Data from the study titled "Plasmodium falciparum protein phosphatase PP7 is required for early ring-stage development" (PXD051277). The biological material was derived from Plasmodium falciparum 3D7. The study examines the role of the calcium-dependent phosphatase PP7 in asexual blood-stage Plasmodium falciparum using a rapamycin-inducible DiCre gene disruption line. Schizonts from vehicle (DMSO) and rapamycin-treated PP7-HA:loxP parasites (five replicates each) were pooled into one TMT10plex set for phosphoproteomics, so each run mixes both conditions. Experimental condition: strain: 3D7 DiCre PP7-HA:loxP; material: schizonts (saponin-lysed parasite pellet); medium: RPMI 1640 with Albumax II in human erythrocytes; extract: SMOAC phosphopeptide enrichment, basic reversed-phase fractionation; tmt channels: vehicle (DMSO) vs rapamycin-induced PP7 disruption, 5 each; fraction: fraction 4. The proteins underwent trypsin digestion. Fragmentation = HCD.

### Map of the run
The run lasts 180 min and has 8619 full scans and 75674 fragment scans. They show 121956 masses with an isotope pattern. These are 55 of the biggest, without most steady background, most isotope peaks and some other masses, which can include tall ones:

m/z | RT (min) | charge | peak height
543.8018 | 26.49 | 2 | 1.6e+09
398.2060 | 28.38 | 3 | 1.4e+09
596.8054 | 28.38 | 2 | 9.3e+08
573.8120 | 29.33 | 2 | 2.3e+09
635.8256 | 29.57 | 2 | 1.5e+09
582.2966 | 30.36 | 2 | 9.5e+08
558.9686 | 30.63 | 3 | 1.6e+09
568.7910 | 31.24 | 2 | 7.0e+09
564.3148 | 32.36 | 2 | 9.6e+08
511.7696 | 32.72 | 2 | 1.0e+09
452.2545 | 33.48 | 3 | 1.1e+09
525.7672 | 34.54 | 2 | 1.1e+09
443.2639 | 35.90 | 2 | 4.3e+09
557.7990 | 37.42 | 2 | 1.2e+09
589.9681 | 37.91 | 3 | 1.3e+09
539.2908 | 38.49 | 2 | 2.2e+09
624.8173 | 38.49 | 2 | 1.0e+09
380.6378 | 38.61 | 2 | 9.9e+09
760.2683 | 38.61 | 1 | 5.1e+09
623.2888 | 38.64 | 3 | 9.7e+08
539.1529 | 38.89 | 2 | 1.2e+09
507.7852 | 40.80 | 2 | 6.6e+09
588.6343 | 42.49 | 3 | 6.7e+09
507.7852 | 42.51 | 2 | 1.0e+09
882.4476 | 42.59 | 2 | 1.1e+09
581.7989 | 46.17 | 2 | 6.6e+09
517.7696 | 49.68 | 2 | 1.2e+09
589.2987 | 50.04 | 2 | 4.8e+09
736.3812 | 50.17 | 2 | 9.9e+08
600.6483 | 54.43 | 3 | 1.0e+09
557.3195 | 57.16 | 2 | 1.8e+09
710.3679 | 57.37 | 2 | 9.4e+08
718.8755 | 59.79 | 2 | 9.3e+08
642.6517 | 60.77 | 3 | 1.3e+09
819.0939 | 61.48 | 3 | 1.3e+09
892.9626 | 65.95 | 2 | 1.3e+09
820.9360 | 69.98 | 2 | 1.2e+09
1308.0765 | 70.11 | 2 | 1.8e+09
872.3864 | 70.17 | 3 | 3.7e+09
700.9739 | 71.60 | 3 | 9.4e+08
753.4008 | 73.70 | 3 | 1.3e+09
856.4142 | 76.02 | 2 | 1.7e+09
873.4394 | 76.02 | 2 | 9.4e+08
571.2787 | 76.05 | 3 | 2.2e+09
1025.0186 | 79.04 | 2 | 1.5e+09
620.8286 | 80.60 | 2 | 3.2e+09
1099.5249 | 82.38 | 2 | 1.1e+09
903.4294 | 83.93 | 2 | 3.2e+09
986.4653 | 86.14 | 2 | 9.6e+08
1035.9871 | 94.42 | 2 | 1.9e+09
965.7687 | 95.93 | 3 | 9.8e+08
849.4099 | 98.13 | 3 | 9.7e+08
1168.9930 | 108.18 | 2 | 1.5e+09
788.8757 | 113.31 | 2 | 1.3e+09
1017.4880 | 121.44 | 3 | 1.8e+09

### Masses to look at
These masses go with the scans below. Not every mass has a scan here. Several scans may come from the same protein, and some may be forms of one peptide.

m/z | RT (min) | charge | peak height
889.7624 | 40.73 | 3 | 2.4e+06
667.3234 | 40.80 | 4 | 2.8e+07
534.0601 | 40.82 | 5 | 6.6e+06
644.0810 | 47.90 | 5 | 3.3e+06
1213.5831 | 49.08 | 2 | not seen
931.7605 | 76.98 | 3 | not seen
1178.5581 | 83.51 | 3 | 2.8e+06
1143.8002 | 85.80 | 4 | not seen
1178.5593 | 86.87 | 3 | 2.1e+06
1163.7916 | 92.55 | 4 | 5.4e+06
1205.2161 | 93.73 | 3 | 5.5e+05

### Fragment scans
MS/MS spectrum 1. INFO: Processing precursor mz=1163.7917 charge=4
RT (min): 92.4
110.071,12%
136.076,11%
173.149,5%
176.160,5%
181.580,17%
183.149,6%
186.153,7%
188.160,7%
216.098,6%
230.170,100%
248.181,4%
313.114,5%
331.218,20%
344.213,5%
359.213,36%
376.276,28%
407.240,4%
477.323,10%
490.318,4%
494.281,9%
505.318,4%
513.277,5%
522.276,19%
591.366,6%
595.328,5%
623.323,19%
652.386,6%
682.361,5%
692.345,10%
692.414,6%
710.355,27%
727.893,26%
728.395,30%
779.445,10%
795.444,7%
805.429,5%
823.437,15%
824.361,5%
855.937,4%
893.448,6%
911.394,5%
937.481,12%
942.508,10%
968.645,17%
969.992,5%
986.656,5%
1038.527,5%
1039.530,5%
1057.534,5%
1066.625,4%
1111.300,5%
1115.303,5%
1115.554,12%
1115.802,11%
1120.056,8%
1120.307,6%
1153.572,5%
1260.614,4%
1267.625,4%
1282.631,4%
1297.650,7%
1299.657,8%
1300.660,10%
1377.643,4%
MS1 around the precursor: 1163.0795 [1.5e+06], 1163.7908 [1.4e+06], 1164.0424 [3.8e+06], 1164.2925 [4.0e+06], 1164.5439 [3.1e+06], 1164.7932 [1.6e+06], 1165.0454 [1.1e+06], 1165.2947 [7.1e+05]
Rank 1: [TMT6plex]-EYTSINTNNS[Phospho]SSVPLGRGES[Phospho]VDEVASDGIARDYSTNTK[TMT6plex] [0.15] or [TMT6plex]-EYTSINTNNSS[Phospho]SVPLGRGES[Phospho]VDEVASDGIARDYSTNTK[TMT6plex] [0.10] or [TMT6plex]-EYTSINTNNSSS[Phospho]VPLGRGES[Phospho]VDEVASDGIARDYSTNTK[TMT6plex] [0.10] or [TMT6plex]-EYTSINTNNS[Phospho]SSVPLGRGESVDEVAS[Phospho]DGIARDYSTNTK[TMT6plex] [0.10]
From: Trs120/TRAPPC9 first Ig-like domain-containing protein (PF3D7_0719900, Q8IBQ3), if the peptide is right
Explained peaks under the best match: 376.276 (y1), 477.323 (y2), 591.366 (y3), 692.414 (y4), 779.445 (y5), 942.508 (y6), 1057.534 (y7), 727.893 (y11^2), 359.213 (b1), 522.276 (b2), 623.323 (b3), 710.355 (b4), 823.437 (b5), 937.481 (b6), 1038.527 (b7), 1039.530 (y7-H2O), 969.992 (y16-NH3^2), 1120.056 (y19-H3PO4^2), 692.345 (b4-H2O), 805.429 (b5-H2O), 331.218 (a1), 494.281 (a2), 595.328 (a3), 682.361 (a4), 795.444 (a5), 216.098 (int NT), 136.076 (Imm-Y), 230.170 (intact tag), 728.395 (y11^2 iso1)

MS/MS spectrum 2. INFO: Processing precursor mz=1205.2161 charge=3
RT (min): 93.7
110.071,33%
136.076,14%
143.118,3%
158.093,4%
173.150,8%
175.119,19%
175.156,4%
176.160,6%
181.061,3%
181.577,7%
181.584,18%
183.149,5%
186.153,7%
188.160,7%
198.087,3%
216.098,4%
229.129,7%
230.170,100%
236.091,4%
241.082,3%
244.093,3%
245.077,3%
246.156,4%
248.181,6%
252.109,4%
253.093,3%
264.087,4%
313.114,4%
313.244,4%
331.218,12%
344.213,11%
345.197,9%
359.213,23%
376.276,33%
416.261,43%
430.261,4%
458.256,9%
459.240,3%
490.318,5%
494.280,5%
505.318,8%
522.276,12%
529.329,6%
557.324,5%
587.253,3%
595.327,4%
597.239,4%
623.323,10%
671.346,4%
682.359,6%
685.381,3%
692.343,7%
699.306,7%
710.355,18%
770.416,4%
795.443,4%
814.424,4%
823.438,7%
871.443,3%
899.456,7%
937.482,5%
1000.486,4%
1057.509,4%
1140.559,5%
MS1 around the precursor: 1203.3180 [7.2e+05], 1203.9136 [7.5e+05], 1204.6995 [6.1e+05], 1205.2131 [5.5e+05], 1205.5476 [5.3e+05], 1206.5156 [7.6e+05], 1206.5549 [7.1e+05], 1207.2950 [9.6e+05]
Rank 1: [TMT6plex]-EYTSINTNNSSSVPLGRGES[Phospho]VDEVAS[Phospho]DGIAR [0.25] or [TMT6plex]-EYTSINT[Phospho]NNSSSVPLGRGESVDEVAS[Phospho]DGIAR [0.20] or [TMT6plex]-EYTSINTNNS[Phospho]SSVPLGRGESVDEVAS[Phospho]DGIAR [0.15] or [TMT6plex]-EYTSINTNNSSS[Phospho]VPLGRGESVDEVAS[Phospho]DGIAR [0.15]
From: Trs120/TRAPPC9 first Ig-like domain-containing protein (PF3D7_0719900, Q8IBQ3), if the peptide is right
Explained peaks under the best match: 175.119 (y1), 246.156 (y2), 416.261 (y4), 359.213 (b1), 522.276 (b2), 623.323 (b3), 710.355 (b4), 823.438 (b5), 937.482 (b6), 158.093 (y1-NH3), 229.129 (y2-NH3), 671.346 (y7-H3PO4), 770.416 (y8-H3PO4), 899.456 (y9-H3PO4), 692.343 (b4-H2O), 331.218 (a1), 494.280 (a2), 595.327 (a3), 682.359 (a4), 795.443 (a5), 136.076 (Imm-Y), 230.170 (intact tag)

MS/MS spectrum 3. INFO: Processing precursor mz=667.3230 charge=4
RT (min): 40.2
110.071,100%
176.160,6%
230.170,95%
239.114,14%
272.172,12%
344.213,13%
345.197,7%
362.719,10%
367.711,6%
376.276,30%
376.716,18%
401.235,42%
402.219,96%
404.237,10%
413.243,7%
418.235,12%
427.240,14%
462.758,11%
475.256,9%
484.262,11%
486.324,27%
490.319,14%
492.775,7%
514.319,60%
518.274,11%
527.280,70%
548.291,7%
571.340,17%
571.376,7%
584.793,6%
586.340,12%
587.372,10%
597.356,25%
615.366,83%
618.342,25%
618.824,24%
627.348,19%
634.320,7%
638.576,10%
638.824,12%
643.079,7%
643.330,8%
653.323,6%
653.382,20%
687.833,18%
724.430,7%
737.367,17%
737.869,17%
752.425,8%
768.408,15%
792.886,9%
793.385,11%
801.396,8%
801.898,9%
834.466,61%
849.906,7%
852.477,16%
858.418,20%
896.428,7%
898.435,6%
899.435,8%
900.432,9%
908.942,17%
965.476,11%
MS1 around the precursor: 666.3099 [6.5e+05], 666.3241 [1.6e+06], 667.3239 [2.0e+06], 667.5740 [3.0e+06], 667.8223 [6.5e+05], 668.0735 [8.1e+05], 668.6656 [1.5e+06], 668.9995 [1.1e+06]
Rank 1: [TMT6plex]-NGITHTNQVS[Phospho]HDERDYNK[TMT6plex] [0.99]
From: Trs120/TRAPPC9 first Ig-like domain-containing protein (PF3D7_0719900, Q8IBQ3)
Explained peaks: 376.276 (y1), 490.319 (y2), 653.382 (y3), 768.408 (y4), 462.758 (y5^2), 527.280 (y6^2), 584.793 (y7^2), 653.323 (y8^2), 344.213 (b1), 401.235 (b2), 514.319 (b3), 615.366 (b4), 752.425 (b5), 376.716 (b5^2), 427.240 (b6^2), 484.262 (b7^2), 548.291 (b8^2), 518.274 (y6-H2O^2), 687.833 (y9-H3PO4^2), 737.367 (y10-H3PO4^2), 801.396 (y11-H3PO4^2), 858.418 (y12-H3PO4^2), 908.942 (y13-H3PO4^2), 597.356 (b4-H2O), 367.711 (b5-H2O^2), 418.235 (b6-H2O^2), 475.256 (b7-H2O^2), 486.324 (a3), 587.372 (a4), 724.430 (a5), 239.114 (int TH), 110.071 (Imm-H), 230.170 (intact tag), 737.869 (y10-H3PO4^2 iso1), 801.898 (y11-H3PO4^2 iso1)

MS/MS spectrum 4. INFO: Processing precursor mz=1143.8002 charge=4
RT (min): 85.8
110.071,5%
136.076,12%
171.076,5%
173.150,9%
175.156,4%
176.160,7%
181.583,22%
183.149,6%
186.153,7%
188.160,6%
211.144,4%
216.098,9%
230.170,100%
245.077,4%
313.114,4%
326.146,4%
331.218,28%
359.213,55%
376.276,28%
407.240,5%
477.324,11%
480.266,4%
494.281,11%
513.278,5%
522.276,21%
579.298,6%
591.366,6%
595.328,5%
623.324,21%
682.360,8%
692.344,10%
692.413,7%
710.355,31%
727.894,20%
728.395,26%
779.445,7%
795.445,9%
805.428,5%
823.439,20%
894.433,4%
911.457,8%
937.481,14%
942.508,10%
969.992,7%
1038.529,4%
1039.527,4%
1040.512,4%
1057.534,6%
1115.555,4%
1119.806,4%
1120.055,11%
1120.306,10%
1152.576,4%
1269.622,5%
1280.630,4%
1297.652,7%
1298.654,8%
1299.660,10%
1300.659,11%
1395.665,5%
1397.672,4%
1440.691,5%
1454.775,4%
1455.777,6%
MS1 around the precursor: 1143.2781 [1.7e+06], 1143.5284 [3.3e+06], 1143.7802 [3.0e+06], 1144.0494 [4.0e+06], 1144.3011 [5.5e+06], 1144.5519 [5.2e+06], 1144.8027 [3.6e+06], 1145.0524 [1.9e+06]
Rank 1: [TMT6plex]-EYTSINTNNSSSVPLGRGES[Phospho]VDEVASDGIARDYSTNTK[TMT6plex] [0.40] or [TMT6plex]-EYTSINTNNSSSVPLGRGESVDEVAS[Phospho]DGIARDYSTNTK[TMT6plex] [0.20] or [TMT6plex]-EYTSINTNNSSS[Phospho]VPLGRGESVDEVASDGIARDYSTNTK[TMT6plex] [0.15] or [TMT6plex]-EYTSINTNNS[Phospho]SSVPLGRGESVDEVASDGIARDYSTNTK[TMT6plex] [0.05]
From: Trs120/TRAPPC9 first Ig-like domain-containing protein (PF3D7_0719900, Q8IBQ3)
Explained peaks under the best match: 376.276 (y1), 477.324 (y2), 591.366 (y3), 692.413 (y4), 779.445 (y5), 942.508 (y6), 1057.534 (y7), 1454.775 (y11), 727.894 (y11^2), 359.213 (b1), 522.276 (b2), 623.324 (b3), 710.355 (b4), 823.439 (b5), 937.481 (b6), 1038.529 (b7), 1152.576 (b8), 1440.691 (b11), 1039.527 (y7-H2O), 1040.512 (y7-NH3), 969.992 (y16-NH3^2), 1120.055 (y19-H3PO4^2), 692.344 (b4-H2O), 805.428 (b5-H2O), 331.218 (a1), 494.281 (a2), 595.328 (a3), 682.360 (a4), 795.445 (a5), 183.149 (int PL-CO), 211.144 (int PL), 216.098 (int NT), 245.077 (int DE), 136.076 (Imm-Y), 230.170 (intact tag), 728.395 (y11^2 iso1), 1455.777 (y11 iso1)

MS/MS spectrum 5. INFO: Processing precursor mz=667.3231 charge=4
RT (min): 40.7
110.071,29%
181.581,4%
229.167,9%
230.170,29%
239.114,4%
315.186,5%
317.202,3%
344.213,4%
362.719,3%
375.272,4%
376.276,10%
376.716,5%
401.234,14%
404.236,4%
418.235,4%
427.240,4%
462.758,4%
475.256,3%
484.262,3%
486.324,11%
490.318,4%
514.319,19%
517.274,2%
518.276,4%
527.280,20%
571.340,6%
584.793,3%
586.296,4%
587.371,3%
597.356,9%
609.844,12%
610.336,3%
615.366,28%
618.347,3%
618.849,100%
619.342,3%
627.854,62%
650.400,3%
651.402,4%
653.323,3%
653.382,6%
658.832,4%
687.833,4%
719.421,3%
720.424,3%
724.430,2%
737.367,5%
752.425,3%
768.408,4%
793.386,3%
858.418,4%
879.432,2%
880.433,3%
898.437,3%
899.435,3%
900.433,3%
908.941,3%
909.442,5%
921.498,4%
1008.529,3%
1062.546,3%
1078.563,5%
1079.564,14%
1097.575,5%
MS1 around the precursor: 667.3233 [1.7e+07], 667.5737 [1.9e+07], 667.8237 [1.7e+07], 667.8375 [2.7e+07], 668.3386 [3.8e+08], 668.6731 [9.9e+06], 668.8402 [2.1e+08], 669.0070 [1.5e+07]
The same precursor as scan 3. Recurring here: scan 3's y1, y2, y3, y4, y5^2, y6^2, y7^2 and y8^2.
Rank 1: [TMT6plex]-NGITHTNQVS[Phospho]HDERDYNK[TMT6plex] [0.99]
From: Trs120/TRAPPC9 first Ig-like domain-containing protein (PF3D7_0719900, Q8IBQ3)
Explained peaks: 376.276 (y1), 490.318 (y2), 653.382 (y3), 768.408 (y4), 462.758 (y5^2), 527.280 (y6^2), 584.793 (y7^2), 653.323 (y8^2), 344.213 (b1), 401.234 (b2), 514.319 (b3), 615.366 (b4), 752.425 (b5), 376.716 (b5^2), 427.240 (b6^2), 484.262 (b7^2), 518.276 (y6-H2O^2), 687.833 (y9-H3PO4^2), 737.367 (y10-H3PO4^2), 858.418 (y12-H3PO4^2), 908.941 (y13-H3PO4^2), 597.356 (b4-H2O), 418.235 (b6-H2O^2), 475.256 (b7-H2O^2), 486.324 (a3), 587.371 (a4), 724.430 (a5), 110.071 (Imm-H), 230.170 (intact tag), 909.442 (y13-H3PO4^2 iso1)

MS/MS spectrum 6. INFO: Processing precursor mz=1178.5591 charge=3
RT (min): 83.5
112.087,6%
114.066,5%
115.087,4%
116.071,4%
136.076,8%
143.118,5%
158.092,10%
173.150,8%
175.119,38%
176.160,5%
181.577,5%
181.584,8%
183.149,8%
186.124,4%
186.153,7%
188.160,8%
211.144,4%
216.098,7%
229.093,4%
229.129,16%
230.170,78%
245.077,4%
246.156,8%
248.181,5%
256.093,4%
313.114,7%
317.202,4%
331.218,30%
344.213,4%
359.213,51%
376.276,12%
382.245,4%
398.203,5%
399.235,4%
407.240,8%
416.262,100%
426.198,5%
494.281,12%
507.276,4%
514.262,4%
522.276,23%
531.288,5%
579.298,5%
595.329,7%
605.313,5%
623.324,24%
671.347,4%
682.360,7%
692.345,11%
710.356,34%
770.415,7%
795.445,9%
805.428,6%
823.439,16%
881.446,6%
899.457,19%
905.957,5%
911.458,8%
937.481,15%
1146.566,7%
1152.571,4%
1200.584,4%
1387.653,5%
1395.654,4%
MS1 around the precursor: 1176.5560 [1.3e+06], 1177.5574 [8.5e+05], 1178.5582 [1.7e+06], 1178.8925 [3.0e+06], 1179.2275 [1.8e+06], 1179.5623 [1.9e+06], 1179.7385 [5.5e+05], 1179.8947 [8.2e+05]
Rank 1: [TMT6plex]-EYTSINTNNSSSVPLGRGESVDEVAS[Phospho]DGIAR [0.99]
From: Trs120/TRAPPC9 first Ig-like domain-containing protein (PF3D7_0719900, Q8IBQ3)
Explained peaks: 175.119 (y1), 246.156 (y2), 416.262 (y4), 531.288 (y5), 359.213 (b1), 522.276 (b2), 623.324 (b3), 710.356 (b4), 823.439 (b5), 937.481 (b6), 1152.571 (b8), 158.092 (y1-NH3), 229.129 (y2-NH3), 399.235 (y4-NH3), 514.262 (y5-NH3), 671.347 (y7-H3PO4), 770.415 (y8-H3PO4), 899.457 (y9-H3PO4), 1200.584 (y12-H3PO4), 605.313 (b3-H2O), 692.345 (b4-H2O), 805.428 (b5-H2O), 331.218 (a1), 494.281 (a2), 595.329 (a3), 682.360 (a4), 795.445 (a5), 183.149 (int PL-CO), 211.144 (int PL), 216.098 (int NT), 229.093 (int NN), 245.077 (int DE), 112.087 (Imm-R-NH3), 136.076 (Imm-Y), 230.170 (intact tag)

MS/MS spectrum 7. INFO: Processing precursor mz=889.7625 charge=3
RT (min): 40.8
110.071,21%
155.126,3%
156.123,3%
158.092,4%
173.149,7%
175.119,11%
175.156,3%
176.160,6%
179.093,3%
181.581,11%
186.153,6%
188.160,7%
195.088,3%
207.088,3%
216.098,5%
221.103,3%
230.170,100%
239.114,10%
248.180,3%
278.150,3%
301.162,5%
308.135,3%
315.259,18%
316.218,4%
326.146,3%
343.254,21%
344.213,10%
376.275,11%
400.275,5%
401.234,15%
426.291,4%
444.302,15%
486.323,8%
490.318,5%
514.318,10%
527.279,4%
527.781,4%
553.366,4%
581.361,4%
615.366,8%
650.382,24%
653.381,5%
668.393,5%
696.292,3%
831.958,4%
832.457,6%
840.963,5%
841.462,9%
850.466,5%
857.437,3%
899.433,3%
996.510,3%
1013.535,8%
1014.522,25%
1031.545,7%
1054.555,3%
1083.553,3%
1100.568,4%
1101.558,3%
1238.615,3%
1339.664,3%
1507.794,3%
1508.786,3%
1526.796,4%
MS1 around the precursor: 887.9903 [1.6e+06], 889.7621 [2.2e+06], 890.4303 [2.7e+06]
Rank 1: [TMT6plex]-NGITHT[Phospho]NQVSHDERDYNK[TMT6plex] via the M+1 peak [0.50] or [TMT6plex]-NGITHTNQVS[Phospho]HDERDYNK[TMT6plex] via the M+1 peak [0.35]
From: Trs120/TRAPPC9 first Ig-like domain-containing protein (PF3D7_0719900, Q8IBQ3)
Explained peaks under the best match: 376.275 (y1), 490.318 (y2), 653.381 (y3), 527.279 (y6^2), 344.213 (b1), 401.234 (b2), 514.318 (b3), 615.366 (b4), 316.218 (a1), 486.323 (a3), 110.071 (Imm-H), 230.170 (intact tag), 527.781 (y6^2 iso1)

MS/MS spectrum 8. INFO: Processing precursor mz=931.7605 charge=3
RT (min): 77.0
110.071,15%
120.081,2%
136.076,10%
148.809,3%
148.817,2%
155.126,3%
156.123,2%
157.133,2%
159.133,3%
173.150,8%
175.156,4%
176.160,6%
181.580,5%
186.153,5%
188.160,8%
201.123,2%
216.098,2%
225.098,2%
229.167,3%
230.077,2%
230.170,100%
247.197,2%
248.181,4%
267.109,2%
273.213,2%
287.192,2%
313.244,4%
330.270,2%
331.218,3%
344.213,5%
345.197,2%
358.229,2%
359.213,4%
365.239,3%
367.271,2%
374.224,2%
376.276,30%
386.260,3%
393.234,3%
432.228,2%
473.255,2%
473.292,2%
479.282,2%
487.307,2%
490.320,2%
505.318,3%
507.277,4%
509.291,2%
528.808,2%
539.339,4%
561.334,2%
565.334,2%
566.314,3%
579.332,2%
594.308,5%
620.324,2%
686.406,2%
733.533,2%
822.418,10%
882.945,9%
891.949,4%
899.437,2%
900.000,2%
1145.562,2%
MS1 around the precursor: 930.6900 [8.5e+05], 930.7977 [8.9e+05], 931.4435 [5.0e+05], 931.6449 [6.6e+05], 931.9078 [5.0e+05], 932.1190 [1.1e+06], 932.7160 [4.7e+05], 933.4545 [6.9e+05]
Rank 1: [TMT6plex]-YNSIDY[Phospho]MSNC[Carbamidomethyl]DEEEK[TMT6plex]K[TMT6plex] via the M+1 peak [0.20] or [TMT6plex]-YNSIDYMS[Phospho]NC[Carbamidomethyl]DEEEK[TMT6plex]K[TMT6plex] via the M+1 peak [0.15] or [TMT6plex]-YNSIDYMS[Phospho]N[Deamidated]C[Carbamidomethyl]DEEEK[TMT6plex]K[TMT6plex] [0.10]
From: Trs120/TRAPPC9 first Ig-like domain-containing protein (PF3D7_0719900, Q8IBQ3), if the peptide is right
Explained peaks under the best match: 376.276 (y1), 733.533 (y2), 367.271 (y2^2), 393.234 (b1), 507.277 (b2), 594.308 (b3), 822.418 (b5), 487.307 (y4-H2O^2), 365.239 (a1), 479.282 (a2), 566.314 (a3), 136.076 (Imm-Y), 230.170 (intact tag)

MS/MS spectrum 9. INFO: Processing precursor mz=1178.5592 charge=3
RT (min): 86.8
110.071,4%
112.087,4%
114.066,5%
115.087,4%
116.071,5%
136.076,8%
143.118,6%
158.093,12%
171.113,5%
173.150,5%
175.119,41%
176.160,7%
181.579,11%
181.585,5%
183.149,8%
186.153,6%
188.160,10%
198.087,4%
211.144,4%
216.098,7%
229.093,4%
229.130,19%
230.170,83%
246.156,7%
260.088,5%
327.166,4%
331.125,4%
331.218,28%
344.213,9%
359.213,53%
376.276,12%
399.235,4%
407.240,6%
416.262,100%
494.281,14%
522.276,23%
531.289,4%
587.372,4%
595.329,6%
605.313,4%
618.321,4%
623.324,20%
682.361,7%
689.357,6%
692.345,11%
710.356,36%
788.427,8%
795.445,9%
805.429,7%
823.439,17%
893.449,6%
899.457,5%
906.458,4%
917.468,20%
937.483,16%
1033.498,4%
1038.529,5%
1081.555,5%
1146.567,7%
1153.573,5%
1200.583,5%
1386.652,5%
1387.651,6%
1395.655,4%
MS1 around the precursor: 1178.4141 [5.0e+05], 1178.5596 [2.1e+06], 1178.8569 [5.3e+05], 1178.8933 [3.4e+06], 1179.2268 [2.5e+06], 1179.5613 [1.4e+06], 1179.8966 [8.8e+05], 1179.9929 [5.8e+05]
Same precursor as scan 6, but 3 min later. A modification may sit on another residue here, which would move the fragments between the two sites. Shared peaks include scan 6's b3, b4, b5, b6, y1, y2, y4 and y5.
Rank 1: [TMT6plex]-EYTSINTNNSSSVPLGRGES[Phospho]VDEVASDGIAR [0.90]
From: Trs120/TRAPPC9 first Ig-like domain-containing protein (PF3D7_0719900, Q8IBQ3)
Explained peaks: 175.119 (y1), 246.156 (y2), 416.262 (y4), 531.289 (y5), 618.321 (y6), 689.357 (y7), 788.427 (y8), 917.468 (y9), 359.213 (b1), 522.276 (b2), 623.324 (b3), 710.356 (b4), 823.439 (b5), 937.483 (b6), 1038.529 (b7), 158.093 (y1-NH3), 229.130 (y2-NH3), 399.235 (y4-NH3), 899.457 (y9-H2O), 1200.583 (y12-H3PO4), 1386.652 (y14-H3PO4), 605.313 (b3-H2O), 692.345 (b4-H2O), 805.429 (b5-H2O), 331.218 (a1), 494.281 (a2), 595.329 (a3), 682.361 (a4), 795.445 (a5), 143.118 (int LG-CO), 171.113 (int LG), 183.149 (int PL-CO), 198.087 (int NT-H2O), 211.144 (int PL), 216.098 (int NT), 229.093 (int NN), 260.088 (int SDG), 331.125 (int ASDG), 112.087 (Imm-R-NH3), 136.076 (Imm-Y), 230.170 (intact tag), 1387.651 (y14-H3PO4 iso1)

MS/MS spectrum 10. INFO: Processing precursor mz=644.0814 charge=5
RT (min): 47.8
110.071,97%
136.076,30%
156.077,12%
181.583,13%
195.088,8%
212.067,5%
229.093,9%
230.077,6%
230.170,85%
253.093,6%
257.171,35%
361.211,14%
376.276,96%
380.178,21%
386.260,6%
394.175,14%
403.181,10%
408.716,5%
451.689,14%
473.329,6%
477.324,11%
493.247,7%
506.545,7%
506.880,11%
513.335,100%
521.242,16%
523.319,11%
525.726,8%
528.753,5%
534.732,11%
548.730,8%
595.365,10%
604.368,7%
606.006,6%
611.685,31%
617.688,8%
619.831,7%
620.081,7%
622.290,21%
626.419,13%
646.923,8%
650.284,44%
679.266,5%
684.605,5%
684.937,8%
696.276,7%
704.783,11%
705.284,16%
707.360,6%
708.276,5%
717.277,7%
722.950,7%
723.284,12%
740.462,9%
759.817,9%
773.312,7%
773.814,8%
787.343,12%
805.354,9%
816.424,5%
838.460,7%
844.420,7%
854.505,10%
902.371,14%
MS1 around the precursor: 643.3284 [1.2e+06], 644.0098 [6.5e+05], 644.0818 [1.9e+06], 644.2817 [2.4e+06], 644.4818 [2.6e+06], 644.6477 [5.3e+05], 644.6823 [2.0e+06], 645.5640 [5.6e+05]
Rank 1: [TMT6plex]-MC[Carbamidomethyl]EHN[Deamidated]GHQS[Phospho]DHYNDNNVNNIHK[TMT6plex] [0.90]
From: Trs120/TRAPPC9 first Ig-like domain-containing protein (PF3D7_0719900, Q8IBQ3)
Explained peaks: 376.276 (y1), 513.335 (y2), 257.171 (y2^2), 626.419 (y3), 740.462 (y4), 854.505 (y5), 361.211 (b1), 521.242 (b2), 650.284 (b3), 787.343 (b4), 394.175 (b4^2), 902.371 (b5), 451.689 (b5^2), 548.730 (b7^2), 704.783 (b10-H3PO4^2), 773.312 (b11-H3PO4^2), 493.247 (a2), 622.290 (a3), 195.088 (int GH), 229.093 (int NN), 230.077 (int ND), 253.093 (int HN[Deamidated]), 110.071 (Imm-H), 136.076 (Imm-Y), 230.170 (intact tag), 705.284 (b10-H3PO4^2 iso1), 773.814 (b11-H3PO4^2 iso1)

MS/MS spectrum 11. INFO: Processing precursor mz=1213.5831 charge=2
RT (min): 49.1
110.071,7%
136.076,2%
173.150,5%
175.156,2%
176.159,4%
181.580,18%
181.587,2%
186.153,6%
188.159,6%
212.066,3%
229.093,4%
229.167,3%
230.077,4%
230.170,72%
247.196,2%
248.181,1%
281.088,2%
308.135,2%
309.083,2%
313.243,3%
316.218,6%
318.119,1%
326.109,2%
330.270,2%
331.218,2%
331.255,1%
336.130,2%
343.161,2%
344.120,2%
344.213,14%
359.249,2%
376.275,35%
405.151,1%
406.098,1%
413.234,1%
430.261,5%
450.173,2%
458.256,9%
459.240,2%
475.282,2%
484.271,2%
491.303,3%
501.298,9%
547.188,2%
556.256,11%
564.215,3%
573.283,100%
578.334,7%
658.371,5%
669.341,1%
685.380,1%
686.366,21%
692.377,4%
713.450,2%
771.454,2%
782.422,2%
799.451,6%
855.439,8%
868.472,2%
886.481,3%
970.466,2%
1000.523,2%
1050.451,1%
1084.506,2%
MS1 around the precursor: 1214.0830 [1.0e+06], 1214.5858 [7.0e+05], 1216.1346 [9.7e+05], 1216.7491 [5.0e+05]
Rank 1: [TMT6plex]-NNDIISNNNNNDYNSDK[TMT6plex] [0.99]
From: Trs120/TRAPPC9 first Ig-like domain-containing protein (PF3D7_0719900, Q8IBQ3)
Explained peaks: 376.275 (y1), 491.303 (y2), 578.334 (y3), 692.377 (y4), 855.439 (y5), 970.466 (y6), 1084.506 (y7), 344.213 (b1), 458.256 (b2), 573.283 (b3), 686.366 (b4), 799.451 (b5), 886.481 (b6), 1000.523 (b7), 359.249 (y1-NH3), 556.256 (b3-NH3), 669.341 (b4-NH3), 782.422 (b5-NH3), 868.472 (b6-H2O), 316.218 (a1), 430.261 (a2), 658.371 (a4), 771.454 (a5), 229.093 (int NN), 230.077 (int ND), 343.161 (int NDI), 344.120 (int NND), 136.076 (Imm-Y), 230.170 (intact tag)

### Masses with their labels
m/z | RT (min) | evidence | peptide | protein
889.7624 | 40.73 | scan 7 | [TMT6plex]-NGITHT[Phospho]NQVSHDERDYNK[TMT6plex] via the M+1 peak (site uncertain) | Trs120/TRAPPC9 first Ig-like domain-containing protein (Q8IBQ3)
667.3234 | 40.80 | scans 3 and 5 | [TMT6plex]-NGITHTNQVS[Phospho]HDERDYNK[TMT6plex] | Trs120/TRAPPC9 first Ig-like domain-containing protein (Q8IBQ3)
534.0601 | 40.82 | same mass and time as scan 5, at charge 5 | [TMT6plex]-NGITHTNQVS[Phospho]HDERDYNK[TMT6plex] | Trs120/TRAPPC9 first Ig-like domain-containing protein (Q8IBQ3)
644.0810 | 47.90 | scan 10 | [TMT6plex]-MC[Carbamidomethyl]EHN[Deamidated]GHQS[Phospho]DHYNDNNVNNIHK[TMT6plex] | Trs120/TRAPPC9 first Ig-like domain-containing protein (Q8IBQ3)
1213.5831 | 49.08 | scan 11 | [TMT6plex]-NNDIISNNNNNDYNSDK[TMT6plex] | Trs120/TRAPPC9 first Ig-like domain-containing protein (Q8IBQ3)
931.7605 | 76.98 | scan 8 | [TMT6plex]-YNSIDY[Phospho]MSNC[Carbamidomethyl]DEEEK[TMT6plex]K[TMT6plex] via the M+1 peak (only a guess) | Trs120/TRAPPC9 first Ig-like domain-containing protein (Q8IBQ3), if the peptide is right
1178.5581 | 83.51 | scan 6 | [TMT6plex]-EYTSINTNNSSSVPLGRGESVDEVAS[Phospho]DGIAR | Trs120/TRAPPC9 first Ig-like domain-containing protein (Q8IBQ3)
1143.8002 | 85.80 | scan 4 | [TMT6plex]-EYTSINTNNSSSVPLGRGES[Phospho]VDEVASDGIARDYSTNTK[TMT6plex] (site uncertain) | Trs120/TRAPPC9 first Ig-like domain-containing protein (Q8IBQ3)
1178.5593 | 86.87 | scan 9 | [TMT6plex]-EYTSINTNNSSSVPLGRGES[Phospho]VDEVASDGIAR | Trs120/TRAPPC9 first Ig-like domain-containing protein (Q8IBQ3)
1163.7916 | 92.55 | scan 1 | [TMT6plex]-EYTSINTNNS[Phospho]SSVPLGRGES[Phospho]VDEVASDGIARDYSTNTK[TMT6plex] (only a guess) | Trs120/TRAPPC9 first Ig-like domain-containing protein (Q8IBQ3), if the peptide is right
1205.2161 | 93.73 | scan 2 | [TMT6plex]-EYTSINTNNSSSVPLGRGES[Phospho]VDEVAS[Phospho]DGIAR (only a guess) | Trs120/TRAPPC9 first Ig-like domain-containing protein (Q8IBQ3), if the peptide is right

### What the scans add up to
- Scans 3, 4, 5, 6, 7, 9, 10 and 11: 5 peptides of Trs120/TRAPPC9 first Ig-like domain-containing protein (PF3D7_0719900, Q8IBQ3). These scans cover residues 433-470, 476-497, 614-631 and 648-664 of its 3401 residues. Scans 1, 2 and 8 may belong here too.